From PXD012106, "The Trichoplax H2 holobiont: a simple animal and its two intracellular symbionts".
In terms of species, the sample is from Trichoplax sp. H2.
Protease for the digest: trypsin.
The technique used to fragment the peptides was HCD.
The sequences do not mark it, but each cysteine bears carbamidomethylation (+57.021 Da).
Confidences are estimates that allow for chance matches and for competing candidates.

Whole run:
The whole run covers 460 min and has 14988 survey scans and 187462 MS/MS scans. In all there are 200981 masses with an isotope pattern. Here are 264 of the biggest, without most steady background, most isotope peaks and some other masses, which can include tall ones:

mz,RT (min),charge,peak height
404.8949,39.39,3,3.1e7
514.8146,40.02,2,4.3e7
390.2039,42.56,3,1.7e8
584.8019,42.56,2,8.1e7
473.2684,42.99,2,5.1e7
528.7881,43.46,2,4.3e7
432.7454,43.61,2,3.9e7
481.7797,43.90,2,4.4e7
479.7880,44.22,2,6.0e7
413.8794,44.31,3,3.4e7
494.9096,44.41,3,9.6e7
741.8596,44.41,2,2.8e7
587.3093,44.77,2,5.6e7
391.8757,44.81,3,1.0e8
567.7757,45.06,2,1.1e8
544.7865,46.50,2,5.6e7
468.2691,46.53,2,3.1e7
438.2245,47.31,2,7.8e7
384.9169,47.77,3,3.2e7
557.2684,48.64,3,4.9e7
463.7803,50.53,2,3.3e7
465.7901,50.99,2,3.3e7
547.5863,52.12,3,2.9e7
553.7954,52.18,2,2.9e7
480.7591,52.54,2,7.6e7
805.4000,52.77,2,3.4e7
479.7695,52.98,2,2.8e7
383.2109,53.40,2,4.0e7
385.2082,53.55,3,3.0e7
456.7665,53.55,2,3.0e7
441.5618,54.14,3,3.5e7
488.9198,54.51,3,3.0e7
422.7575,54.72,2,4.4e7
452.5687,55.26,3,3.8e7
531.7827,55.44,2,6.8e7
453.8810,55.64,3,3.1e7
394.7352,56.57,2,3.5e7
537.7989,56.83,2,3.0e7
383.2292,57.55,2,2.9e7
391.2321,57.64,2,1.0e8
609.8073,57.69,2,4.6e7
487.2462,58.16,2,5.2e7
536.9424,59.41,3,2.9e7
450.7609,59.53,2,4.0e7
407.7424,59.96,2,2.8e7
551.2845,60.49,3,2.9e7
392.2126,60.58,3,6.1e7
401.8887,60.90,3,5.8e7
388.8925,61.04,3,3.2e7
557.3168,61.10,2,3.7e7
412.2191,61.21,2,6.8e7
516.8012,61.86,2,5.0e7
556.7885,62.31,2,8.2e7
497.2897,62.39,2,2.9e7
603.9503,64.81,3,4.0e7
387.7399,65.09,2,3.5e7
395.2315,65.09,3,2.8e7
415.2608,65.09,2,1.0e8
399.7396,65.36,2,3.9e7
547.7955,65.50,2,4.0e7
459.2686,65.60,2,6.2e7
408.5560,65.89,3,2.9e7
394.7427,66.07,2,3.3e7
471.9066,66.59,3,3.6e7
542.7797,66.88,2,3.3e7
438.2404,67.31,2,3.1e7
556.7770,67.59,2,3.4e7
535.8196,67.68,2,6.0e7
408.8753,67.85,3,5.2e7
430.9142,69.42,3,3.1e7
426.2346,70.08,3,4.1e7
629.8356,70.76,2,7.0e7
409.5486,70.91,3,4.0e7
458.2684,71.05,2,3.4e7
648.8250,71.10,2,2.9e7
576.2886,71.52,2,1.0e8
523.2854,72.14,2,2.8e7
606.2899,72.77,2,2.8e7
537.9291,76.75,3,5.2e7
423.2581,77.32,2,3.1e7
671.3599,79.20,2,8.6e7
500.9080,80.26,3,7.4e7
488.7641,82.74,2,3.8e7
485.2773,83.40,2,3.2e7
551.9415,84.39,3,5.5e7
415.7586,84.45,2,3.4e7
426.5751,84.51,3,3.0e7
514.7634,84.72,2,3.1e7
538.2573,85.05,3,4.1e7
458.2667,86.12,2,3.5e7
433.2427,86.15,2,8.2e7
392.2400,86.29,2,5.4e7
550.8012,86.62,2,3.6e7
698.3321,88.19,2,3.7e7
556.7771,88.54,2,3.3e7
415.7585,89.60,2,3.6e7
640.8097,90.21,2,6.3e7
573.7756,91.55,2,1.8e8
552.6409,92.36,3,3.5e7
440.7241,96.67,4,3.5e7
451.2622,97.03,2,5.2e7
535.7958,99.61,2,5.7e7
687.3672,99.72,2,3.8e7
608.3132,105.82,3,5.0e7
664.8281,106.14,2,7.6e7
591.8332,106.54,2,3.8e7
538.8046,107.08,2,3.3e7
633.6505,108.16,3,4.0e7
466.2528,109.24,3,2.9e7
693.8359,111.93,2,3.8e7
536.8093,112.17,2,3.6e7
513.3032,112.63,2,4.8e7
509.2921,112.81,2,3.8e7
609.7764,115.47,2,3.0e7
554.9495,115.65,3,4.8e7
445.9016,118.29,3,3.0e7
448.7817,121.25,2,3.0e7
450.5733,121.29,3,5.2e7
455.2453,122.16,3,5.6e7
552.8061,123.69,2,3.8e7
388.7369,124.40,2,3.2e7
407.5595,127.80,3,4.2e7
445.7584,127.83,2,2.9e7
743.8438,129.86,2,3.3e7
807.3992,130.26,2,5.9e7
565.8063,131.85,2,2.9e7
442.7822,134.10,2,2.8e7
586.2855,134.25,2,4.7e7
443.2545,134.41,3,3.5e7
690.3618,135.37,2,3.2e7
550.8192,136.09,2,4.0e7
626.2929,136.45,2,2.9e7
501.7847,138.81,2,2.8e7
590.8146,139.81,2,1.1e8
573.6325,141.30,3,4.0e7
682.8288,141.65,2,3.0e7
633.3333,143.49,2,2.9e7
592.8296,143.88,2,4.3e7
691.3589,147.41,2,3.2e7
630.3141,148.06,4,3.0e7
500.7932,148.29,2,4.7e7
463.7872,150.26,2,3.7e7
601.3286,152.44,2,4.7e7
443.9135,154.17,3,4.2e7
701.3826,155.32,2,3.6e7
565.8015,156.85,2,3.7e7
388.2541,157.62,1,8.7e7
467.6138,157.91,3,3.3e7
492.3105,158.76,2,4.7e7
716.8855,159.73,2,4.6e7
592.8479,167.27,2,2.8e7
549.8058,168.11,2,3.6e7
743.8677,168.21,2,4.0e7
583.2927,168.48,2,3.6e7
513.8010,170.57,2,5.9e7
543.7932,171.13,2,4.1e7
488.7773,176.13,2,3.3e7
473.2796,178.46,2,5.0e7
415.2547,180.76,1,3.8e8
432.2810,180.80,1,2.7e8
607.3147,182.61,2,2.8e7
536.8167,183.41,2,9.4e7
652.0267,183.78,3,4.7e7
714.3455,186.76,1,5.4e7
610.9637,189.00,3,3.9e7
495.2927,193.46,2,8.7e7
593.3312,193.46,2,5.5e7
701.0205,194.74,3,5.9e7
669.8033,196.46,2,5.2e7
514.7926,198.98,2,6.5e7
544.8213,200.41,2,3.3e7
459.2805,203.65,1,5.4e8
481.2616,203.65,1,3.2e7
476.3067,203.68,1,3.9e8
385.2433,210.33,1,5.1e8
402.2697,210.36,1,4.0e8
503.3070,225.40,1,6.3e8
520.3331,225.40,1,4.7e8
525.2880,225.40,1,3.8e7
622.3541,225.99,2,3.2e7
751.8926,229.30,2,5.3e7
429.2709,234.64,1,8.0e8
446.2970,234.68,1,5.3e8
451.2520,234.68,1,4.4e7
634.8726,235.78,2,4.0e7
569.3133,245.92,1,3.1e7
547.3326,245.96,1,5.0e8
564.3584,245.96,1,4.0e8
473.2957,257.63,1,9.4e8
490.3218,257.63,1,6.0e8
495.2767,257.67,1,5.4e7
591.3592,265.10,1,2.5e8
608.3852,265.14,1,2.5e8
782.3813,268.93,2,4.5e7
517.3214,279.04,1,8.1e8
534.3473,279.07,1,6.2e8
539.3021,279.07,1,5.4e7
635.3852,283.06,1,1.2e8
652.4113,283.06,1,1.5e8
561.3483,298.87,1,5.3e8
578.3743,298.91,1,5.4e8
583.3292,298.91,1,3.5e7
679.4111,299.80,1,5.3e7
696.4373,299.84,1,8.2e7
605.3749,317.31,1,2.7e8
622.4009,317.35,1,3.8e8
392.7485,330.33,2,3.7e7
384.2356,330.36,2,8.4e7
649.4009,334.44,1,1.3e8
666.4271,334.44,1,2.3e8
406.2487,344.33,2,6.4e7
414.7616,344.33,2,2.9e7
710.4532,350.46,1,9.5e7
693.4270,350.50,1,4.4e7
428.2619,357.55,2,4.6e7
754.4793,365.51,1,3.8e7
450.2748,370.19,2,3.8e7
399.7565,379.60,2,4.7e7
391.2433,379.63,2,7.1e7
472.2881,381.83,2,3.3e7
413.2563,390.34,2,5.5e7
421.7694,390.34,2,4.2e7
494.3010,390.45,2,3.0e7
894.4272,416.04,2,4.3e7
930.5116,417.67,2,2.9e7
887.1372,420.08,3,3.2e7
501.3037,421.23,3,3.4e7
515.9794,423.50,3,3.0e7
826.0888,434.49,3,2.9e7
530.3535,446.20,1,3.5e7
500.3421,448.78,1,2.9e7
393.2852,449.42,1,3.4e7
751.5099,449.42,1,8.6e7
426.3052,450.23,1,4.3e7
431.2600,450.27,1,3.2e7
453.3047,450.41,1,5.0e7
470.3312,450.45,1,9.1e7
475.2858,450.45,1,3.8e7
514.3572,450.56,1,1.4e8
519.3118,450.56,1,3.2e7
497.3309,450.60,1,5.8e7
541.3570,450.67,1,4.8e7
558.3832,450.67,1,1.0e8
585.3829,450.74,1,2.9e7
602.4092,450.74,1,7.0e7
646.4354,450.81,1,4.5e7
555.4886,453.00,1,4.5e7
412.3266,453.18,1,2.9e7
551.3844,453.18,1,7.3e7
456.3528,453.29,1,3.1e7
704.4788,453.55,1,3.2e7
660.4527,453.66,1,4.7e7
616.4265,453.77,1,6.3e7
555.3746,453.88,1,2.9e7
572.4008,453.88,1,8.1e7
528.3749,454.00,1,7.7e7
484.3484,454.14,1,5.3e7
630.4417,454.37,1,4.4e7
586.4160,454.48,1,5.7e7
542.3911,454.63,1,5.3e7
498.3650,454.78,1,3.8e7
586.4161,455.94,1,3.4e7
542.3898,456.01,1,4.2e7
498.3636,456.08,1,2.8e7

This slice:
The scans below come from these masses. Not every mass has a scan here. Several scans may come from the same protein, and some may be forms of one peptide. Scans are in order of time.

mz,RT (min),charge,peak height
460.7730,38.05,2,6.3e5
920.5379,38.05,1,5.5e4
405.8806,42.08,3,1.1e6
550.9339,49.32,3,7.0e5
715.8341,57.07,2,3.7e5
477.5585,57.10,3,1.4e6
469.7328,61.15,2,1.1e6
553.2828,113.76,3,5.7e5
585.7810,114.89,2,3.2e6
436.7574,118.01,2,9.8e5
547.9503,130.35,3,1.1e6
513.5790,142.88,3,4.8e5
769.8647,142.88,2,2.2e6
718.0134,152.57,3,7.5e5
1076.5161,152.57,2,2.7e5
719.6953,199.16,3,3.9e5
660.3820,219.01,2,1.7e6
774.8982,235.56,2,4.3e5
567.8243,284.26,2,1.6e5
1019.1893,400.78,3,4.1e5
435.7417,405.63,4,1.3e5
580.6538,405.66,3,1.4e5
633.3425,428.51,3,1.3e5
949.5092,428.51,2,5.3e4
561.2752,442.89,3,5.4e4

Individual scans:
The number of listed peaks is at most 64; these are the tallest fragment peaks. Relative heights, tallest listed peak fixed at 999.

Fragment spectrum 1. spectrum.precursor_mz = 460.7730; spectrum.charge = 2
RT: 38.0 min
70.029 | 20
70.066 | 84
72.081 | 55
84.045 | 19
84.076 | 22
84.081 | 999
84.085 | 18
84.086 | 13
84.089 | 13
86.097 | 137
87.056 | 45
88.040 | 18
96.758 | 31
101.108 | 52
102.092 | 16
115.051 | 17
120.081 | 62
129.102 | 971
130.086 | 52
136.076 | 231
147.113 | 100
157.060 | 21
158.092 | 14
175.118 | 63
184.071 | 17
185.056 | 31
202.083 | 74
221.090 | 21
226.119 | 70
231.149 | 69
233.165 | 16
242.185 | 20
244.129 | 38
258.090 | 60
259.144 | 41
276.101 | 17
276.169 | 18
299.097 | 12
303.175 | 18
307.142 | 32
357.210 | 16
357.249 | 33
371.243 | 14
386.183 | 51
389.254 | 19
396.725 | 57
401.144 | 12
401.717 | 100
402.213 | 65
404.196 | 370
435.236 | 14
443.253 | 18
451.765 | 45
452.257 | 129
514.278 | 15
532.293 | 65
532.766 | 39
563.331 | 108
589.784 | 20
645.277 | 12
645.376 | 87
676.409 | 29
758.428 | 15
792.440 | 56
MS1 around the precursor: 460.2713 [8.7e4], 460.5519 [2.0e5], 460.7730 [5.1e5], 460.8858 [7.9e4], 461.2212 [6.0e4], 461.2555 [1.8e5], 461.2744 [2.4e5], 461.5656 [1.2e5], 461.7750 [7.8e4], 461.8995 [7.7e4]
Peptide: KFIKPCK
ID confidence: very strong
From: Uncharacterized protein (TRIADDRAFT_37214, B3RPD7, Trichoplax adhaerens)
Ion assignments: imm. P (70.066), imm. K-17 (84.081), imm. L/I (86.097), a1 (101.108), imm. F (120.081), y1-18 (129.102), y1-17 (130.086), y1 (147.113), b2-17 (259.144), b2 (276.169), y2 (307.142), b3-18 (371.243), y3-18 (386.183), b3 (389.254), y6(2+) (396.725), y3 (404.196), precursor-18(2+) (451.765), precursor-17(2+) (452.257), y4-18 (514.278), y4 (532.293), y5 (645.376), y6 (792.440)

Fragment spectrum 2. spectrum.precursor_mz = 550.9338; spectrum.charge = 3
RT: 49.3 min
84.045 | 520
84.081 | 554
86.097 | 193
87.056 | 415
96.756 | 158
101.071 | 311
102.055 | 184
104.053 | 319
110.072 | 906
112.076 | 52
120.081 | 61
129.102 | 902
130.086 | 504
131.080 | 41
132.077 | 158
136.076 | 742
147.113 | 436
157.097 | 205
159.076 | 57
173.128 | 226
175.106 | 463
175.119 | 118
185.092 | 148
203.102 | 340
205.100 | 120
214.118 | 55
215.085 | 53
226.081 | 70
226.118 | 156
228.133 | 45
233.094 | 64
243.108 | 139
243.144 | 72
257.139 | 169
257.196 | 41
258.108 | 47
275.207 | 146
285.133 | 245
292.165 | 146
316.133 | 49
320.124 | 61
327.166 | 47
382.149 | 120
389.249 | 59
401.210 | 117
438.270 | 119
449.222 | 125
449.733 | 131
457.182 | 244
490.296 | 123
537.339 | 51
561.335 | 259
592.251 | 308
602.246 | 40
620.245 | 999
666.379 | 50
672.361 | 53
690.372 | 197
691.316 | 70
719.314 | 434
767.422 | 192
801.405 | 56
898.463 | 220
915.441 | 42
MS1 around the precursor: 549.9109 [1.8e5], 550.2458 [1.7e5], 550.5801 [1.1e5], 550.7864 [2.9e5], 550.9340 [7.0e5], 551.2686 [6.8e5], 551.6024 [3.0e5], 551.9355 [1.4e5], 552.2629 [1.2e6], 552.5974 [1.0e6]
Peptide: HFDGYVNQEATNKK
ID confidence: very strong
From: long-chain-fatty-acid--CoA ligase (TRIADDRAFT_21641, B3RNU9, Trichoplax adhaerens)
Ion assignments: imm. E-18 (84.045), imm. K-17 (84.081), imm. N (87.056), imm. Q (101.071), imm. E (102.055), imm. H (110.072), imm. F (120.081), y1-18 (129.102), y1-17 (130.086), imm. Y (136.076), y1 (147.113), int. VN (214.118), int. NQ (243.108), int. NK (243.144), a2 (257.139), y2-18 (257.196), int. QE (258.108), y2 (275.207), b2 (285.133), int. FDG (320.124), b3-18 (382.149), y3 (389.249), y7-17(2+) (401.210), b4 (457.182), y4 (490.296), y5 (561.335), a5 (592.251), b5 (620.245), y6-18 (672.361), y6 (690.372), a6 (691.316), b6 (719.314), y7-17 (801.405), y8-17 (915.441)

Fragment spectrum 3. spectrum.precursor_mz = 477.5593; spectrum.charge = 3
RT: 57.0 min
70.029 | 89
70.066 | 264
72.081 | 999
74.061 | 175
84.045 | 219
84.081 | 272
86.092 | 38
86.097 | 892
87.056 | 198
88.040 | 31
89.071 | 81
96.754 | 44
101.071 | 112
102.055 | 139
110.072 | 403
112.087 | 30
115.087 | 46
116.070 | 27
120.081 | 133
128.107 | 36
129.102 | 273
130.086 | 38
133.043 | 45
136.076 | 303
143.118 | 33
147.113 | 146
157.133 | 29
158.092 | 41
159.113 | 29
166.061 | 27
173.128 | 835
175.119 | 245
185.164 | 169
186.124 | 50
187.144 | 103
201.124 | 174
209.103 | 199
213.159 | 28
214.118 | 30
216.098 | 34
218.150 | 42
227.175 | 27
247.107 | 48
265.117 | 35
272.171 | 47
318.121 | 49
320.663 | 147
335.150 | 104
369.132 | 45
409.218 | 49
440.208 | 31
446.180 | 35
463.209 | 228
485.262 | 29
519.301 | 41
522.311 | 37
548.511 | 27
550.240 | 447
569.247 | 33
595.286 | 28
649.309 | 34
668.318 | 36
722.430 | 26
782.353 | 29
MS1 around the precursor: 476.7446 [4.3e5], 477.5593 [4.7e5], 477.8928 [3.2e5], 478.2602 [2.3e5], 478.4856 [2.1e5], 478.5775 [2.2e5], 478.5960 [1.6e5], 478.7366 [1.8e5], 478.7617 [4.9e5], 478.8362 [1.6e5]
Peptide: SLAHCVNVSQCR
ID confidence: very strong
From: long-chain-fatty-acid--CoA ligase (TRIADDRAFT_21641, B3RNU9, Trichoplax adhaerens)
Ion assignments: imm. V (72.081), imm. Q-17 (84.045), imm. L/I (86.097), imm. N (87.056), imm. Q (101.071), imm. H (110.072), imm. R-17 (112.087), imm. C(cam) (133.043), y1-17 (158.092), a2 (173.128), y1 (175.119), int. VN-28 (186.124), b2 (201.124), int. AH (209.103), int. VN (214.118), int. SQ (216.098), y2-17 (318.121), y2 (335.150), int. AHC (369.132), b4 (409.218), y3-17 (446.180), y3 (463.209), y4 (550.240), b5 (569.247), y5 (649.309), b6 (668.318), b7 (782.353)

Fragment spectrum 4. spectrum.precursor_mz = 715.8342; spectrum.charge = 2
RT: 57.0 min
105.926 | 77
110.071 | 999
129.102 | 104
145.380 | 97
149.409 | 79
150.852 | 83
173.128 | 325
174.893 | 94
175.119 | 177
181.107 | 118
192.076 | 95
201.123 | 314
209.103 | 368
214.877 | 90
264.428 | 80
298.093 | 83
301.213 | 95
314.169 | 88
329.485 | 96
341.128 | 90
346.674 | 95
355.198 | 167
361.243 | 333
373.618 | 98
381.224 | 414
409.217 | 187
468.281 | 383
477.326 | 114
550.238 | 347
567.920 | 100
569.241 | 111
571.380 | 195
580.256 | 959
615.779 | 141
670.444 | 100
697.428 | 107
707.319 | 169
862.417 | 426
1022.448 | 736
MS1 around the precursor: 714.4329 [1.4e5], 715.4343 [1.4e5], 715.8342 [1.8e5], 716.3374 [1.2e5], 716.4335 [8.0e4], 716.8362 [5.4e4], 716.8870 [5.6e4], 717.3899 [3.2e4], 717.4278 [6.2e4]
The same neutral mass as scan 3, in a different charge state and at about the same time. The peaks in common include that scan's b2, b4, y1 and y4.
Peptide: SLAHCVNVSQCR
ID confidence: very strong
From: long-chain-fatty-acid--CoA ligase (TRIADDRAFT_21641, B3RNU9, Trichoplax adhaerens)
Ion assignments: imm. H (110.071), a2 (173.128), y1 (175.119), int. AH-28 (181.107), b2 (201.123), int. AH (209.103), int. HC (298.093), a4 (381.224), b4 (409.217), y4 (550.238), y9(2+) (580.256), y10(2+) (615.779), precursor-17(2+) (707.319), y7 (862.417), y8 (1022.448)

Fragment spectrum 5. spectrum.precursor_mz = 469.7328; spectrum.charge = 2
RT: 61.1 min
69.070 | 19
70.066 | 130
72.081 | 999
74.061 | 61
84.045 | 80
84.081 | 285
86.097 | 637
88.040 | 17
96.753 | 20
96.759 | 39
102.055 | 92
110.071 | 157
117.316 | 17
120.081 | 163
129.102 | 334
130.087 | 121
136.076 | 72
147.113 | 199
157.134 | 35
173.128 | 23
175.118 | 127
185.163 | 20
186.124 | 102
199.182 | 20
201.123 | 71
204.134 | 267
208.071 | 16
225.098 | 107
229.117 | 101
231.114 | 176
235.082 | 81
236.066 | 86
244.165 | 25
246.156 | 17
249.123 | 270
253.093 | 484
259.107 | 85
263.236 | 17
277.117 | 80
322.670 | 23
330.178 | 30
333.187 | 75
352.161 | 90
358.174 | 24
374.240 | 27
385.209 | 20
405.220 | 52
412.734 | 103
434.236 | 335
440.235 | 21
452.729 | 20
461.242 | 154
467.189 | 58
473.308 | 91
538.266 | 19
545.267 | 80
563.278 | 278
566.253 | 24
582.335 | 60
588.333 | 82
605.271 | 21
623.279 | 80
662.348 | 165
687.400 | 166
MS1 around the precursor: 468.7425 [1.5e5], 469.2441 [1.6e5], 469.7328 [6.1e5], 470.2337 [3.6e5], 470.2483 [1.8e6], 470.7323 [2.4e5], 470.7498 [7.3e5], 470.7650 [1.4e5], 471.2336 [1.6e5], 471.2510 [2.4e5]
Peptide: EFVETSAR
ID confidence: very strong
From: Uncharacterized protein (TRIADDRAFT_37214, B3RPD7, Trichoplax adhaerens)
Ion assignments: imm. V (72.081), imm. T (74.061), imm. E-18 (84.045), a1 (102.055), imm. F (120.081), y1 (175.118), y2 (246.156), a2 (249.123), b2-18 (259.107), b2 (277.117), y6-18(2+) (322.670), y3 (333.187), b3-18 (358.174), y4 (434.236), y5-18 (545.267), y5 (563.278), y6 (662.348)
Likely also present: DHVDVGIGK, 2+, precursor 470.25. Ions: y1 (147.113), y2 (204.134), b2 (253.093), b3 (352.161), y4 (374.240), b4 (467.189), y5 (473.308), b5 (566.253), y6 (588.333), b6 (623.279), y7 (687.400)

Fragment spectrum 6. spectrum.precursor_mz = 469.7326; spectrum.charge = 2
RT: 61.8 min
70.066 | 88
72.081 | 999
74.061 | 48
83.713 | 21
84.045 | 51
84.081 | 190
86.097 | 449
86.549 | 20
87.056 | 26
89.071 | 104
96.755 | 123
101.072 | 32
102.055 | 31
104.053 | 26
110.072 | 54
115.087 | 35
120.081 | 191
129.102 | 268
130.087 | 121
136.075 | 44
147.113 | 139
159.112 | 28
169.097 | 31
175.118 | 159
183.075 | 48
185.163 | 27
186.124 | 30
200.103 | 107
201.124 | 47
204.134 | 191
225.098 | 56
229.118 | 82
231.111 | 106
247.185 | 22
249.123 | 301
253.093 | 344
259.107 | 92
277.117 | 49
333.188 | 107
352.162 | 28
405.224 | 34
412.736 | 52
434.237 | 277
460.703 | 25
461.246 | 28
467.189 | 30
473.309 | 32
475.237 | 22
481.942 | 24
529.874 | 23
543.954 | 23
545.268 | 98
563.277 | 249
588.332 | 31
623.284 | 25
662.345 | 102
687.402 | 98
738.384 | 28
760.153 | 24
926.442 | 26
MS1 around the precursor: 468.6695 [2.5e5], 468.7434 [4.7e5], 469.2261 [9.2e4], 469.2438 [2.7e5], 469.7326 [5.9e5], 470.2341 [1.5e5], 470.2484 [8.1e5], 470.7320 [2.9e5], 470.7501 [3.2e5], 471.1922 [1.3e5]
The same precursor as scan 5. Recurring here: that scan's b2, y1, y3, y4, y5 and y6.
Peptide: EFVETSAR
ID confidence: very strong
From: Uncharacterized protein (TRIADDRAFT_37214, B3RPD7, Trichoplax adhaerens)
Ion assignments: imm. V (72.081), imm. T (74.061), imm. E-18 (84.045), a1 (102.055), imm. F (120.081), y1 (175.118), int. VE-28 (201.124), int. VE (229.118), a2 (249.123), b2-18 (259.107), b2 (277.117), y3 (333.188), y4 (434.237), y5-18 (545.268), y5 (563.277), y6 (662.345)
Likely also present: DHVDVGIGK, 2+, precursor 470.25. Ions: y1 (147.113), y2 (204.134), b2 (253.093), b3 (352.162), b4 (467.189), y5 (473.309), y6 (588.332), y7 (687.402)

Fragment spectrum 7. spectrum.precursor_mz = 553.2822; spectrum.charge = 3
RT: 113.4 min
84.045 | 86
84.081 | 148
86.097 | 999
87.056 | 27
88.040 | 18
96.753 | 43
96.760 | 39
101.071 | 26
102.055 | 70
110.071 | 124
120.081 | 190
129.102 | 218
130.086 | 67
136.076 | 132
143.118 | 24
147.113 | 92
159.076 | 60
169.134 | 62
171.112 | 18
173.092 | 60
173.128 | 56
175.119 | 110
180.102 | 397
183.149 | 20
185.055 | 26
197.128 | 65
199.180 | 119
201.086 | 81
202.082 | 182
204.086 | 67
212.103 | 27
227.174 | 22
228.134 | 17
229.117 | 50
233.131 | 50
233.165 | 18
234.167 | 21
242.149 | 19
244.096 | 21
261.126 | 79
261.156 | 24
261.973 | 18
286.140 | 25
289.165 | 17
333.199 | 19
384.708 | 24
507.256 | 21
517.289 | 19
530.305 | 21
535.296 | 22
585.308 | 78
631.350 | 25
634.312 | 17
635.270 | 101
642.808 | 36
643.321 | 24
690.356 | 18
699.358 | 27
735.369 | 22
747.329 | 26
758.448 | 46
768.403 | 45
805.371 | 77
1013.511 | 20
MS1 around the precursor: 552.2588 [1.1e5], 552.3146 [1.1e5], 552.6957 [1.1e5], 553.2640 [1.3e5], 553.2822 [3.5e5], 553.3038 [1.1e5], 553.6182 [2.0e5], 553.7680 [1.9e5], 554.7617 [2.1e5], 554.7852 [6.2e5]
Peptide: LM[Oxidation]LDGVGSTHTNQLR
ID confidence: very strong
From: Uncharacterized protein (TRIADDRAFT_37214, B3RPD7, Trichoplax adhaerens)
Ion assignments: imm. Q-17 (84.045), imm. L/I (86.097), imm. N (87.056), imm. D (88.040), imm. Q (101.071), imm. H (110.071), y1 (175.119), b2-64 (197.128), a2 (233.131), b2 (261.126), int. LDG (286.140), y6(2+) (384.708), y9(2+) (507.256), y4 (530.305), y11(2+) (585.308), y5 (631.350), y13-18(2+) (690.356), y13(2+) (699.358), y6 (768.403), y9 (1013.511)

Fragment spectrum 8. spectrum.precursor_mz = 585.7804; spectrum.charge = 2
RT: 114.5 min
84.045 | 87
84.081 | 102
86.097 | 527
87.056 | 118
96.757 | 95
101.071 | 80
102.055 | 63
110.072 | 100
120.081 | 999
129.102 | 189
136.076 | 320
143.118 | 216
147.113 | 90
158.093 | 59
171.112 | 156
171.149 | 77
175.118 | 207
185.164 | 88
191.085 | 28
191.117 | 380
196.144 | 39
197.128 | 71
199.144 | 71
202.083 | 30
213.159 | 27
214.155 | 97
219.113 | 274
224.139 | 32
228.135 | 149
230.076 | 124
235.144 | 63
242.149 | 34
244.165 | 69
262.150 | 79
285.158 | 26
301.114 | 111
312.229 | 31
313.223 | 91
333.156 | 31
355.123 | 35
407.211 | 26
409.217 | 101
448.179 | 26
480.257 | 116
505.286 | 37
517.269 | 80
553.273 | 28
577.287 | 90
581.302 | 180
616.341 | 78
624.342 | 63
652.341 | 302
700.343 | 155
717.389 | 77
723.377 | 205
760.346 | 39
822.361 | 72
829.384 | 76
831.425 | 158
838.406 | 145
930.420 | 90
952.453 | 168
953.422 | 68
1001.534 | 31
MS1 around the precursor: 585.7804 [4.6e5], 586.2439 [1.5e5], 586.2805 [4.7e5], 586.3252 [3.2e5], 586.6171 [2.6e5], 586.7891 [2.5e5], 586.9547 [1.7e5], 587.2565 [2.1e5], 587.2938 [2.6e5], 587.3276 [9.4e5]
Peptide: FANDAATAFSR
ID confidence: very strong
From: Uncharacterized protein (TRIADDRAFT_37214, B3RPD7, Trichoplax adhaerens)
Ion assignments: imm. N (87.056), imm. F (120.081), y1-17 (158.093), y1 (175.118), a2 (191.117), int. ND-28 (202.083), b2 (219.113), int. ND (230.076), y2 (262.150), int. AND (301.114), b3 (333.156), y3 (409.217), b4 (448.179), y4 (480.257), y5 (581.302), y6 (652.341), y7 (723.377), y8 (838.406), y9 (952.453)
Likely also present: VAGINTVGVGER, 2+, precursor 586.33. Ions: b2 (171.112), b3 (228.135), y5 (517.269), y6 (616.341), y7 (717.389), y8 (831.425), y10 (1001.534)

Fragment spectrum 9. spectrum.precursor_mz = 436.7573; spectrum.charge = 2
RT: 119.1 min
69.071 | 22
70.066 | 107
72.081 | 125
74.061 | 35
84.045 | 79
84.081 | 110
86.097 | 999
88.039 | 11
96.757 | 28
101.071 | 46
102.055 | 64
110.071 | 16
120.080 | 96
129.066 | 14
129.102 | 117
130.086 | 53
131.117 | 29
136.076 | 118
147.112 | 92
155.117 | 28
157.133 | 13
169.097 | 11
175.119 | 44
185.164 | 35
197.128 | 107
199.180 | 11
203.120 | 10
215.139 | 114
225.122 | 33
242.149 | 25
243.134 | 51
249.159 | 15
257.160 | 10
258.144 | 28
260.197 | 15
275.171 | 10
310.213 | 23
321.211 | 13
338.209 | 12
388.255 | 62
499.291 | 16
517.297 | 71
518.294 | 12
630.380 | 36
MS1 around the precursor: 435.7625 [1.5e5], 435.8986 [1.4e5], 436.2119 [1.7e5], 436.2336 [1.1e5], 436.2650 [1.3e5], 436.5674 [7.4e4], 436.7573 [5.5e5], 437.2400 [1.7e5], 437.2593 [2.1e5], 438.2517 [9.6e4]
Peptide: ELIELQK
ID confidence: strong
From: Uncharacterized protein (TRIADDRAFT_37214, B3RPD7, Trichoplax adhaerens)
Ion assignments: imm. E-18 (84.045), imm. K-17 (84.081), imm. L/I (86.097), imm. Q (101.071), a1 (102.055), y1-18 (129.102), y1-17 (130.086), y1 (147.112), a2 (215.139), b2-18 (225.122), int. LQ (242.149), b2 (243.134), y2-18 (257.160), y2-17 (258.144), y2 (275.171), b3-18 (338.209), y3 (388.255), y4-18 (499.291), y4 (517.297), y5 (630.380)

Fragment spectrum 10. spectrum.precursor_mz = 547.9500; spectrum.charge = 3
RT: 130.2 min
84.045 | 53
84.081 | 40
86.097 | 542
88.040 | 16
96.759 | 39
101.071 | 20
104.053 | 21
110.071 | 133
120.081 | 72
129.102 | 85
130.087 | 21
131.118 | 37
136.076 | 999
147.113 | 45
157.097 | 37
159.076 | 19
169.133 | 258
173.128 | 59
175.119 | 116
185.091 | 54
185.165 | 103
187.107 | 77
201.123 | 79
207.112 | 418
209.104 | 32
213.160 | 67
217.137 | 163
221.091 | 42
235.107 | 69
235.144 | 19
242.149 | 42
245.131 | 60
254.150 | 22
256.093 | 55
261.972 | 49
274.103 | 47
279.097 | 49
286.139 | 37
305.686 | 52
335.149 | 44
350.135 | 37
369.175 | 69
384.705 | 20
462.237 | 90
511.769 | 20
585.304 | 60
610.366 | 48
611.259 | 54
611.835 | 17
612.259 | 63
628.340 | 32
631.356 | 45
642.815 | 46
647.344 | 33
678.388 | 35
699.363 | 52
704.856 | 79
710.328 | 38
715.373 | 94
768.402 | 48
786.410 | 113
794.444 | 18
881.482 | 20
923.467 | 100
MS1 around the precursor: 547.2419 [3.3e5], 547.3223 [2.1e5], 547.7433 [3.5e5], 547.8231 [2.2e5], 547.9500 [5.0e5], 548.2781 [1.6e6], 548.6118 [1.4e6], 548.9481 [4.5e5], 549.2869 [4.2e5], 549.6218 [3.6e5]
Against scan 7, the neutral mass is about 16.00 Da lighter. Recurring here: scan 7's y1, y5, y6, y6(2+), y11(2+) and y13(2+). Shifted by that mass: scan 7's b2 to 245.131.
Peptide: LMLDGVGSTHTNQLR
ID confidence: strong
From: Uncharacterized protein (TRIADDRAFT_37214, B3RPD7, Trichoplax adhaerens)
Ion assignments: imm. Q-17 (84.045), imm. L/I (86.097), imm. D (88.040), imm. Q (101.071), imm. M (104.053), imm. H (110.071), y1 (175.119), a2 (217.137), b2 (245.131), int. LDG (286.139), y6(2+) (384.705), y11(2+) (585.304), y5 (631.356), y12(2+) (642.815), y13(2+) (699.363), y6 (768.402)
Likely also present: AYDASLVHASGPGLER, 3+, precursor 548.28. Ions: b2 (235.107), b3 (350.135), y6 (628.340), y7 (715.373), y8 (786.410), y9 (923.467)

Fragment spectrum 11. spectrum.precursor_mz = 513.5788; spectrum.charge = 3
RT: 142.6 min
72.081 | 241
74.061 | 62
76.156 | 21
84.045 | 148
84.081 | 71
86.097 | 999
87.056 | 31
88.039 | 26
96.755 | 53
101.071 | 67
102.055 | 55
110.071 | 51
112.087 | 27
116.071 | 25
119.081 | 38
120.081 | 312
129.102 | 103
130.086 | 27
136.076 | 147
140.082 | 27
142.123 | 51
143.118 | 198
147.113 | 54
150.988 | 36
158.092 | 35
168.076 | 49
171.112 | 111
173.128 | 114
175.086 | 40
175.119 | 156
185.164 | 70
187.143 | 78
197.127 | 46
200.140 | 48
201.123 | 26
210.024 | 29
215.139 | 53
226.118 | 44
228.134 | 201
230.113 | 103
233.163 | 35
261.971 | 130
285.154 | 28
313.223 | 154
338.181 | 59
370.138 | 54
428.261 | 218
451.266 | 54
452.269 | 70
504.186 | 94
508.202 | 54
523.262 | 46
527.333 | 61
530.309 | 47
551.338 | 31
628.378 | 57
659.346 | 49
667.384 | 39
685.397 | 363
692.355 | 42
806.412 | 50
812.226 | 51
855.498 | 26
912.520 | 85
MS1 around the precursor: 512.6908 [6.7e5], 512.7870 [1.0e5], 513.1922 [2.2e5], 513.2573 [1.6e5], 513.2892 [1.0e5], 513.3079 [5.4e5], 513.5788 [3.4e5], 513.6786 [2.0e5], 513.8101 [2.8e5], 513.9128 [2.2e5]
Peptide: TQYDPQFENLQR
ID confidence: very strong
From: Uncharacterized protein (TRIADDRAFT_37214, B3RPD7, Trichoplax adhaerens)
Ion assignments: a1 (74.061), imm. E-18 (84.045), imm. L/I (86.097), imm. N (87.056), imm. D (88.039), imm. Q (101.071), imm. E (102.055), imm. R-17 (112.087), imm. F (120.081), imm. Y (136.076), y1-17 (158.092), y1 (175.119), b2 (230.113), b4 (508.202), y4 (530.309), y5 (659.346), y6 (806.412)

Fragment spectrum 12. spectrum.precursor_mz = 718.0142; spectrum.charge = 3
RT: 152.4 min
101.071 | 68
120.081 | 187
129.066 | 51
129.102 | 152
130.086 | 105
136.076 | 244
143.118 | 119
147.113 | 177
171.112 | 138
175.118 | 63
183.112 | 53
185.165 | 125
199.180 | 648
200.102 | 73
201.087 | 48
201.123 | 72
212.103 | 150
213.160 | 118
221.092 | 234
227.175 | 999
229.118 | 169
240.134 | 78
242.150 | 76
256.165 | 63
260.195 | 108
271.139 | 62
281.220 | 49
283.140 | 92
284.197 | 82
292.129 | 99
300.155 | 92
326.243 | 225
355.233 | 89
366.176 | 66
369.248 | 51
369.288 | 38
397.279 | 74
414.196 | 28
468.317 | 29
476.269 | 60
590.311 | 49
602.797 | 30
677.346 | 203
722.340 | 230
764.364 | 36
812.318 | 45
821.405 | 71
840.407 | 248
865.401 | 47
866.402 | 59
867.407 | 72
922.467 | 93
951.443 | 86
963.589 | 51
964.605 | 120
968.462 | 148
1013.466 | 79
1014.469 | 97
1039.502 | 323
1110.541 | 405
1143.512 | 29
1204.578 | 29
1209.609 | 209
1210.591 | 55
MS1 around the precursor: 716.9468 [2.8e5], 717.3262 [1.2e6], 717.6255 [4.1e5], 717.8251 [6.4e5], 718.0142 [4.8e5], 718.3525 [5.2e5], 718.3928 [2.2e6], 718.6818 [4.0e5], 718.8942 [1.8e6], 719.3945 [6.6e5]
Peptide: QLNSTDAFAPNATVGTNSTSR
ID confidence: strong
From: Uncharacterized protein (TRIADDRAFT_37214, B3RPD7, Trichoplax adhaerens)
Ion assignments: a1 (101.071), imm. F (120.081), y1 (175.118), b2 (242.150), y12(2+) (602.797), y7 (722.340), y8 (821.405), y9 (922.467), y12 (1204.578)
Likely also present: ILVAAQYSNTDIK, 2+, precursor 718.39. Ions: y1 (147.113), b2 (227.175), y2 (260.195), b3 (326.243), b4 (397.279), b5 (468.317), y4 (476.269), y5 (590.311), y6 (677.346), y7 (840.407), y8 (968.462), y9 (1039.502), y10 (1110.541), y11 (1209.609)

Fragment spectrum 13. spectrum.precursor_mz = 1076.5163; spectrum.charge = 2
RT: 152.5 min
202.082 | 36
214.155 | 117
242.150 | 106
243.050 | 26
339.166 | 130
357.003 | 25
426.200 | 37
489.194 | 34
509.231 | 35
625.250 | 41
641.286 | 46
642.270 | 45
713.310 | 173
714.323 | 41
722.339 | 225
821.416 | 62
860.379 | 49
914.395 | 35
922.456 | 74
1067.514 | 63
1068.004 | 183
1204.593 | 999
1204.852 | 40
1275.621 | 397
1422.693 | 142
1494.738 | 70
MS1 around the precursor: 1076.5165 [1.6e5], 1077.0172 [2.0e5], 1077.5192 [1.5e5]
Same neutral mass as scan 12, in a different charge state and at about the same time. Recurring here: scan 12's b2, y7, y8, y9 and y12.
Peptide: QLNSTDAFAPNATVGTNSTSR
ID confidence: strong
From: Uncharacterized protein (TRIADDRAFT_37214, B3RPD7, Trichoplax adhaerens)
Ion assignments: int. NS (202.082), a2 (214.155), b2 (242.150), b3-17 (339.166), b4-17 (426.200), b6-18 (641.286), b6-17 (642.270), b7-17 (713.310), y7 (722.339), y8 (821.416), b8-17 (860.379), y9 (922.456), precursor-18(2+) (1067.514), precursor-17(2+) (1068.004), y12 (1204.593), y13 (1275.621), y14 (1422.693)

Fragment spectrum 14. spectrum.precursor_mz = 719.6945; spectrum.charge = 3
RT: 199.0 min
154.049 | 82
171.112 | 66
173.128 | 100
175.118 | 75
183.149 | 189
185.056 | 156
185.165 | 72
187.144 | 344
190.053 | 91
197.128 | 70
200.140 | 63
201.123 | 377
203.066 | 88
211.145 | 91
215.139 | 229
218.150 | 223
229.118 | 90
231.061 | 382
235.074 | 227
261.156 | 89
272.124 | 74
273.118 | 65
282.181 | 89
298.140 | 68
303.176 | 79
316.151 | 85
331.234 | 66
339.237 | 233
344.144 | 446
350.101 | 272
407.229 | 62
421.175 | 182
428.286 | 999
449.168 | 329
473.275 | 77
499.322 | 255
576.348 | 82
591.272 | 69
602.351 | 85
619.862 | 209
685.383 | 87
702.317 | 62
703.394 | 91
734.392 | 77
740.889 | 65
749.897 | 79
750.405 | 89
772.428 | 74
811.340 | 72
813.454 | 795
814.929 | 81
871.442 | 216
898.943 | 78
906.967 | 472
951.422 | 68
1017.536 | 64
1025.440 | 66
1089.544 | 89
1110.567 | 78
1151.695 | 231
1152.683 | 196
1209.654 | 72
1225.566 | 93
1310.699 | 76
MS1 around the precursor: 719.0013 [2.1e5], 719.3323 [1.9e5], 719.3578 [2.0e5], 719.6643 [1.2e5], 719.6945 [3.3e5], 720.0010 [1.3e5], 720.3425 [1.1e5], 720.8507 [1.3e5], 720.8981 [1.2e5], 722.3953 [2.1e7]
Peptide: DDIANEEMSPLKPAVNVASR as its M+1 isotope
ID confidence: strong
From: Uncharacterized protein (TRIADDRAFT_37214, B3RPD7, Trichoplax adhaerens)
Ion assignments: y1 (175.118), a2 (203.066), b2 (231.061), a3 (316.151), int. PLK (339.237), b3 (344.144), y8(2+) (407.229), y11(2+) (576.348), y12(2+) (619.862), y13(2+) (685.383), y14-18(2+) (740.889), y14(2+) (749.897), y14(2+) 13C (750.405), y8 (813.454), y16(2+) (871.442), y17(2+) (906.967), y11 (1151.695)

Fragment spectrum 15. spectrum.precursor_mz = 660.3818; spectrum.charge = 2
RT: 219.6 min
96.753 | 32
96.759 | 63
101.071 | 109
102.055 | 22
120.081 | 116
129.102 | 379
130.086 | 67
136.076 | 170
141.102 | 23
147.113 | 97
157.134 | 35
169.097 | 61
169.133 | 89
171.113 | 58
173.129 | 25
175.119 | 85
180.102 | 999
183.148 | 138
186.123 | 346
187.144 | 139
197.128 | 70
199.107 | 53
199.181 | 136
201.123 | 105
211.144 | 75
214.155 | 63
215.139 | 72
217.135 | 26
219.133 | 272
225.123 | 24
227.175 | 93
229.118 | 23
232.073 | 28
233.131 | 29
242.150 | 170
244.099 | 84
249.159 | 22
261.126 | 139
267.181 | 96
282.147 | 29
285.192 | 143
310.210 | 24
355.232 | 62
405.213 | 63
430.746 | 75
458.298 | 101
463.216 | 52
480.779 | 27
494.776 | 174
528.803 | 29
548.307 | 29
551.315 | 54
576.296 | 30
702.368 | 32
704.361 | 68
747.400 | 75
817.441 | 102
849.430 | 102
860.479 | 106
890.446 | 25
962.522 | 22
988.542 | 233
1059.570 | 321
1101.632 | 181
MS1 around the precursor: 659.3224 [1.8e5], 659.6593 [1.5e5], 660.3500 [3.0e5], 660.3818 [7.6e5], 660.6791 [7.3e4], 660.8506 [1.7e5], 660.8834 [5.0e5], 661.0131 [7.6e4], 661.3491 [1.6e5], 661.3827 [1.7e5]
Peptide: GKVPTTYIQILS
ID confidence: very strong
From: Uncharacterized protein (TRIADDRAFT_37214, B3RPD7, Trichoplax adhaerens)
Ion assignments: imm. Q (101.071), imm. Y (136.076), b2-17 (169.097), b2 (186.123), y2-18 (201.123), y2 (219.133), b3-18 (267.181), b3 (285.192), int. IQI (355.232), int. YIQ (405.213), b8(2+) (430.746), int. PTTY (463.216), b9(2+) (494.776), b10(2+) (551.315), int. PTTYIQ (704.361), b7 (747.400), b8 (860.479), b9 (988.542), b10 (1101.632)

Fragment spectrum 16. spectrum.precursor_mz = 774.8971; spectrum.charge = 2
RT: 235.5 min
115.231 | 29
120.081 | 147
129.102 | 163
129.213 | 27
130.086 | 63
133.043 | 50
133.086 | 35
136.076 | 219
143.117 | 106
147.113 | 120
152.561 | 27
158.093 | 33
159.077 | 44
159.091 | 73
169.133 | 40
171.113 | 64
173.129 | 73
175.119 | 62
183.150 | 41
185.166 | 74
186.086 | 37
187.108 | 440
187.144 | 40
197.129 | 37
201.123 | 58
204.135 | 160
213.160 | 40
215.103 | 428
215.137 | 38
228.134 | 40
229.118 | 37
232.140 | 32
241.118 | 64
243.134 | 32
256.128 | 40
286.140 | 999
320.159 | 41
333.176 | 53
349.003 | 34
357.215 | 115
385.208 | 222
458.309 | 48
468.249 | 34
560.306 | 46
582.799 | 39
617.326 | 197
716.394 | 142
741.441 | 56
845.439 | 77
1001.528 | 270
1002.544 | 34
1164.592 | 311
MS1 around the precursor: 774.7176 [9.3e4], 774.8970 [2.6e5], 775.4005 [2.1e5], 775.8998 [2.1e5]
Peptide: DVAVYGVEVGNLEGK
ID confidence: very strong
From: long-chain-fatty-acid--CoA ligase (TRIADDRAFT_21641, B3RNU9, Trichoplax adhaerens)
Ion assignments: y1-18 (129.102), y1-17 (130.086), imm. Y (136.076), int. VA-28 (143.117), y1 (147.113), int. VA (171.113), a2 (187.108), int. VE-28 (201.123), y2 (204.135), b2 (215.103), int. LE-28 (215.137), int. NL (228.134), int. VE (229.118), int. LE (243.134), b3 (286.140), int. VYG (320.159), y3 (333.176), a4 (357.215), b4 (385.208), y5 (560.306), y11(2+) (582.799), y6 (617.326), y7 (716.394), y8 (845.439), y10 (1001.528), y11 (1164.592)

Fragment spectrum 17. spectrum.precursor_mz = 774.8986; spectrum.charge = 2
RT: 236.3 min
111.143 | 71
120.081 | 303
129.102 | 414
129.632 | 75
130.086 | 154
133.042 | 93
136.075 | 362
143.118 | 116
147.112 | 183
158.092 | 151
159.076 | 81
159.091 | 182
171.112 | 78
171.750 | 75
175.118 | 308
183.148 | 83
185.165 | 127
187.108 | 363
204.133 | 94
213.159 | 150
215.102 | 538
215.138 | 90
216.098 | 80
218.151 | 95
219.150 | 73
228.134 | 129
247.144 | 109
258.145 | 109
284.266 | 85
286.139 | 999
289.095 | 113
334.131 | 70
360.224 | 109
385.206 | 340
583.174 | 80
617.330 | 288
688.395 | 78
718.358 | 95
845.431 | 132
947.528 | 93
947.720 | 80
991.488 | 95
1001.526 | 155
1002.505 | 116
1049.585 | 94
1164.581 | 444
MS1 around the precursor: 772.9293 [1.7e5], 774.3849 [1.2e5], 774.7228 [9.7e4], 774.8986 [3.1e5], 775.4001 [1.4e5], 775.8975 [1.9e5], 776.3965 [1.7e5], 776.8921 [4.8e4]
The same precursor as scan 16. The peaks in common include scan 16's b3, b4, y1, y2, y6, y8, y10 and y11.
Peptide: DVAVYGVEVGNLEGK
ID confidence: very strong
From: long-chain-fatty-acid--CoA ligase (TRIADDRAFT_21641, B3RNU9, Trichoplax adhaerens)
Ion assignments: y1-18 (129.102), y1-17 (130.086), imm. Y (136.075), int. VA-28 (143.118), y1 (147.112), int. VA (171.112), a2 (187.108), y2 (204.133), b2 (215.102), int. NL (228.134), a3 (258.145), b3 (286.139), b4 (385.206), y6 (617.330), y8 (845.431), y10 (1001.526), y11 (1164.581)

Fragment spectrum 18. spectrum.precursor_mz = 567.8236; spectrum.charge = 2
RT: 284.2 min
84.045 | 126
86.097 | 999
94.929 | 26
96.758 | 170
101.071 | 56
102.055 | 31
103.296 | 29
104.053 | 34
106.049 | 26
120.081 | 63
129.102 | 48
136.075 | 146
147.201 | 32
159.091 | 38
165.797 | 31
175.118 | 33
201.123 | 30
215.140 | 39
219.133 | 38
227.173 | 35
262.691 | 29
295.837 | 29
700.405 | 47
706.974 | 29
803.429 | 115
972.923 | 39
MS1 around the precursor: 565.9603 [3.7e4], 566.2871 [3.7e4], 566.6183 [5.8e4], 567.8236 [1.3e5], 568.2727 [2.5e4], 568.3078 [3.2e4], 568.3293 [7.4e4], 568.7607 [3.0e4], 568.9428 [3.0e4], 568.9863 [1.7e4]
Peptide: VPTTYIQILS
ID confidence: weak
From: Uncharacterized protein (TRIADDRAFT_37214, B3RPD7, Trichoplax adhaerens), if the peptide is right
Ion assignments: imm. Q-17 (84.045), imm. L/I (86.097), imm. Q (101.071), y1 (106.049), imm. Y (136.075), y2-18 (201.123), y2 (219.133), int. IL (227.173), b7 (803.429)

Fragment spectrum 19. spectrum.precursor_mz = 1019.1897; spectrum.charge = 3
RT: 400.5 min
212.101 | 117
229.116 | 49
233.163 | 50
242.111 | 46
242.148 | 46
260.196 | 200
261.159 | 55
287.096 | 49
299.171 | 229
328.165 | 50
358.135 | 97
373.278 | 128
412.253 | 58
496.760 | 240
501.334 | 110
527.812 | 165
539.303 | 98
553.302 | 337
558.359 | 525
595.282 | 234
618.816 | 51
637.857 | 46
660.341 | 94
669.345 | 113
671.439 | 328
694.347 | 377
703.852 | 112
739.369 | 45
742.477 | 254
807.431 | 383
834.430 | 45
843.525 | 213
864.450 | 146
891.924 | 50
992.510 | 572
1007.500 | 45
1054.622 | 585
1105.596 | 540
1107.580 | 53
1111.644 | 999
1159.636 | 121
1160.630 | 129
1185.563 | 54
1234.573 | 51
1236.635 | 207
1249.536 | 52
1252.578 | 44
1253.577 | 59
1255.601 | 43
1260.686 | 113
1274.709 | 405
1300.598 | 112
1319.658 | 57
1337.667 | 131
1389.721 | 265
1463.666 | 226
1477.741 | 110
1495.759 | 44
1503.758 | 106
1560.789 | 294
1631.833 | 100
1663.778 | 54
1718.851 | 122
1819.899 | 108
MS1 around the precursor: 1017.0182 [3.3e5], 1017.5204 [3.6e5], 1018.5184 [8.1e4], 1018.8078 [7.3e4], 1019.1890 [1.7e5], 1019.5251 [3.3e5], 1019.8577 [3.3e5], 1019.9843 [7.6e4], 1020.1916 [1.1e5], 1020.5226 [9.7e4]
Peptide: LTNHEVLGQLMTSAGNDYGPNTALGGALIK
ID confidence: very strong
From: Uncharacterized protein (TRIADDRAFT_37214, B3RPD7, Trichoplax adhaerens)
Ion assignments: int. PN (212.101), int. EV (229.116), int. QL (242.148), y2 (260.196), int. GND (287.096), int. LGQ (299.171), int. AGND (358.135), y3 (373.278), int. LGQL (412.253), b9(2+) (496.760), y5 (501.334), y11(2+) (527.812), b10(2+) (553.302), y6 (558.359), b5 (595.282), b11(2+) (618.816), y13(2+) (637.857), b12-18(2+) (660.341), b12(2+) (669.345), y7 (671.439), b6 (694.347), b13-18(2+) (703.852), b14-18(2+) (739.369), y8 (742.477), b7 (807.431), y9 (843.525), b8 (864.450), b9 (992.510), y11 (1054.622), b10 (1105.596), y12 (1111.644), b11 (1236.635), y13 (1274.709), b12-18 (1319.658), b12 (1337.667), y14 (1389.721), b14-18 (1477.741), b14 (1495.759), y15 (1503.758), y16 (1560.789), y17 (1631.833), y18 (1718.851), y19 (1819.899)

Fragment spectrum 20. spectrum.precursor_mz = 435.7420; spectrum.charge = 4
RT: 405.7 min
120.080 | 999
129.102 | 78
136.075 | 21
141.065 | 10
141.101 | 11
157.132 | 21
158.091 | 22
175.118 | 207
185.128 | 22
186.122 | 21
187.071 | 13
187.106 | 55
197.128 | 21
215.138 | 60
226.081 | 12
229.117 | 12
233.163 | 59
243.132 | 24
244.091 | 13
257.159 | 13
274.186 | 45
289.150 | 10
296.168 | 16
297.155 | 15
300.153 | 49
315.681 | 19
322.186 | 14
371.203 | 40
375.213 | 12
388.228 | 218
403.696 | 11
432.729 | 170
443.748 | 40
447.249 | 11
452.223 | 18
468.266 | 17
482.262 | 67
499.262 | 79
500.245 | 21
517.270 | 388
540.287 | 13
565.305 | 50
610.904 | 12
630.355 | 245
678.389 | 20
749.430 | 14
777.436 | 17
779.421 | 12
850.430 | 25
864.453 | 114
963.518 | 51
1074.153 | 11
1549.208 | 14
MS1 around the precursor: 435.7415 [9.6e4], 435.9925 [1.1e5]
Peptide: DKHAIIADVFLENVR
ID confidence: very strong
From: long-chain-fatty-acid--CoA ligase (TRIADDRAFT_21641, B3RNU9, Trichoplax adhaerens)
Ion assignments: imm. F (120.080), int. AI-28 (157.132), y1-17 (158.091), y1 (175.118), int. AI (185.128), int. AD (187.071), int. LE-28 (215.138), int. EN-18 (226.081), int. LE (243.132), int. EN (244.091), y2-17 (257.159), y2 (274.186), int. IAD (300.153), y5(2+) (315.681), int. HAI (322.186), y3-17 (371.203), b7(2+) (375.213), y3 (388.228), b8(2+) (432.729), b4 (452.223), b9(2+) (482.262), y4-18 (499.262), y4-17 (500.245), y4 (517.270), b5 (565.305), y5 (630.355), b6 (678.389), b7 (749.430), b8 (864.453), b9 (963.518)

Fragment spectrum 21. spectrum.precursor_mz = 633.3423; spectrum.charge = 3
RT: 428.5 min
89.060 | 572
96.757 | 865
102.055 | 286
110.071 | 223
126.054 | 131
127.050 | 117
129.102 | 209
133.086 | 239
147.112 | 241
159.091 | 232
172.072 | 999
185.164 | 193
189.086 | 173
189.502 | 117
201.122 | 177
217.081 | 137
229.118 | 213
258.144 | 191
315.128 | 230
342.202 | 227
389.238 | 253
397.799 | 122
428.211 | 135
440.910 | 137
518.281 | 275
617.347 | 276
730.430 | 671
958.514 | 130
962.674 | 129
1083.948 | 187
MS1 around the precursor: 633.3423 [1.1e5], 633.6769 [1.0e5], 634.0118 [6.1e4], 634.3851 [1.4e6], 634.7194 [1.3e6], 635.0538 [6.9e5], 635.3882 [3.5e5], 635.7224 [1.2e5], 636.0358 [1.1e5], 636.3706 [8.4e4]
Peptide: GNIAENIVEEVLVELEK
ID confidence: strong
From: non-specific serine/threonine protein kinase (TRIADDRAFT_24066, B3RTP9, Trichoplax adhaerens)
Ion assignments: imm. E (102.055), y1-18 (129.102), y1 (147.112), b2 (172.072), y2-18 (258.144), int. AEN (315.128), int. IVE (342.202), y3 (389.238), int. NIAE (428.211), y4 (518.281), y5 (617.347), y6 (730.430)

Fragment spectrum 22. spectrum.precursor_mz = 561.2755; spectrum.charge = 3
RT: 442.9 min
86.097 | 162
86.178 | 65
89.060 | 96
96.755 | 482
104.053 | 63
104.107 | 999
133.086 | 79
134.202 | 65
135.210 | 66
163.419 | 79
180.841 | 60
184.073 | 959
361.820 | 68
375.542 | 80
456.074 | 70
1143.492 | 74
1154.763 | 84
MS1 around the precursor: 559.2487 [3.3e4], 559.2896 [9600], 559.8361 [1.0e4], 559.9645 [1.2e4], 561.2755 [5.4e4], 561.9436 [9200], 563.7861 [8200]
Peptide: no confident match

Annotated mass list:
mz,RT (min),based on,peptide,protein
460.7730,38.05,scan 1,KFIKPCK,Uncharacterized protein (B3RPD7)
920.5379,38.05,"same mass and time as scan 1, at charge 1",KFIKPCK,Uncharacterized protein (B3RPD7)
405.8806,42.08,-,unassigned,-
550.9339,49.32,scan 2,HFDGYVNQEATNKK,long-chain-fatty-acid--CoA ligase (B3RNU9)
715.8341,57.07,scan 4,SLAHCVNVSQCR,long-chain-fatty-acid--CoA ligase (B3RNU9)
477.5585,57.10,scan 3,SLAHCVNVSQCR,long-chain-fatty-acid--CoA ligase (B3RNU9)
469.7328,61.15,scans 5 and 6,EFVETSAR,Uncharacterized protein (B3RPD7)
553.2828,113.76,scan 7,LM[Oxidation]LDGVGSTHTNQLR,Uncharacterized protein (B3RPD7)
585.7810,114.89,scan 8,FANDAATAFSR,Uncharacterized protein (B3RPD7)
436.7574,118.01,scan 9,ELIELQK,Uncharacterized protein (B3RPD7)
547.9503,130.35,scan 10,LMLDGVGSTHTNQLR,Uncharacterized protein (B3RPD7)
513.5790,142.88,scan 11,TQYDPQFENLQR,Uncharacterized protein (B3RPD7)
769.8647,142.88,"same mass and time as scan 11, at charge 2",TQYDPQFENLQR,Uncharacterized protein (B3RPD7)
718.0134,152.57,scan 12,QLNSTDAFAPNATVGTNSTSR,Uncharacterized protein (B3RPD7)
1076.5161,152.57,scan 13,QLNSTDAFAPNATVGTNSTSR,Uncharacterized protein (B3RPD7)
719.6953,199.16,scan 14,DDIANEEMSPLKPAVNVASR as its M+1 isotope,Uncharacterized protein (B3RPD7)
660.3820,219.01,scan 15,GKVPTTYIQILS,Uncharacterized protein (B3RPD7)
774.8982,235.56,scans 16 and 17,DVAVYGVEVGNLEGK,long-chain-fatty-acid--CoA ligase (B3RNU9)
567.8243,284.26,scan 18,VPTTYIQILS (uncertain),"Uncharacterized protein (B3RPD7), if the peptide is right"
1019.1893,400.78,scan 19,LTNHEVLGQLMTSAGNDYGPNTALGGALIK,Uncharacterized protein (B3RPD7)
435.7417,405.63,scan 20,DKHAIIADVFLENVR,long-chain-fatty-acid--CoA ligase (B3RNU9)
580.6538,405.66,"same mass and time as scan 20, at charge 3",DKHAIIADVFLENVR,long-chain-fatty-acid--CoA ligase (B3RNU9)
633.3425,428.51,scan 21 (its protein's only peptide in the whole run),GNIAENIVEEVLVELEK,non-specific serine/threonine protein kinase (B3RTP9) (rests on one peptide)
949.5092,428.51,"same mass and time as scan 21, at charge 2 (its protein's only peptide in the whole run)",GNIAENIVEEVLVELEK,non-specific serine/threonine protein kinase (B3RTP9) (rests on one peptide)
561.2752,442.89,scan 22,unassigned,-

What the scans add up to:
- Scans 1, 5, 6, 7, 8, 9, 10, 11, 12, 13, 14, 15 and 19: 10 peptides of Uncharacterized protein (TRIADDRAFT_37214, B3RPD7, Trichoplax adhaerens). These scans cover residues 7-17, 32-43, 87-116, 130-144, 214-228, 247-294 and 339-350 of its 350 residues. Scan 18 may belong here too.
- Scans 2, 3, 4, 16, 17 and 20: 4 peptides of long-chain-fatty-acid--CoA ligase (TRIADDRAFT_21641, B3RNU9, Trichoplax adhaerens). These scans cover residues 84-98, 175-186, 471-484 and 545-559 of its 656 residues.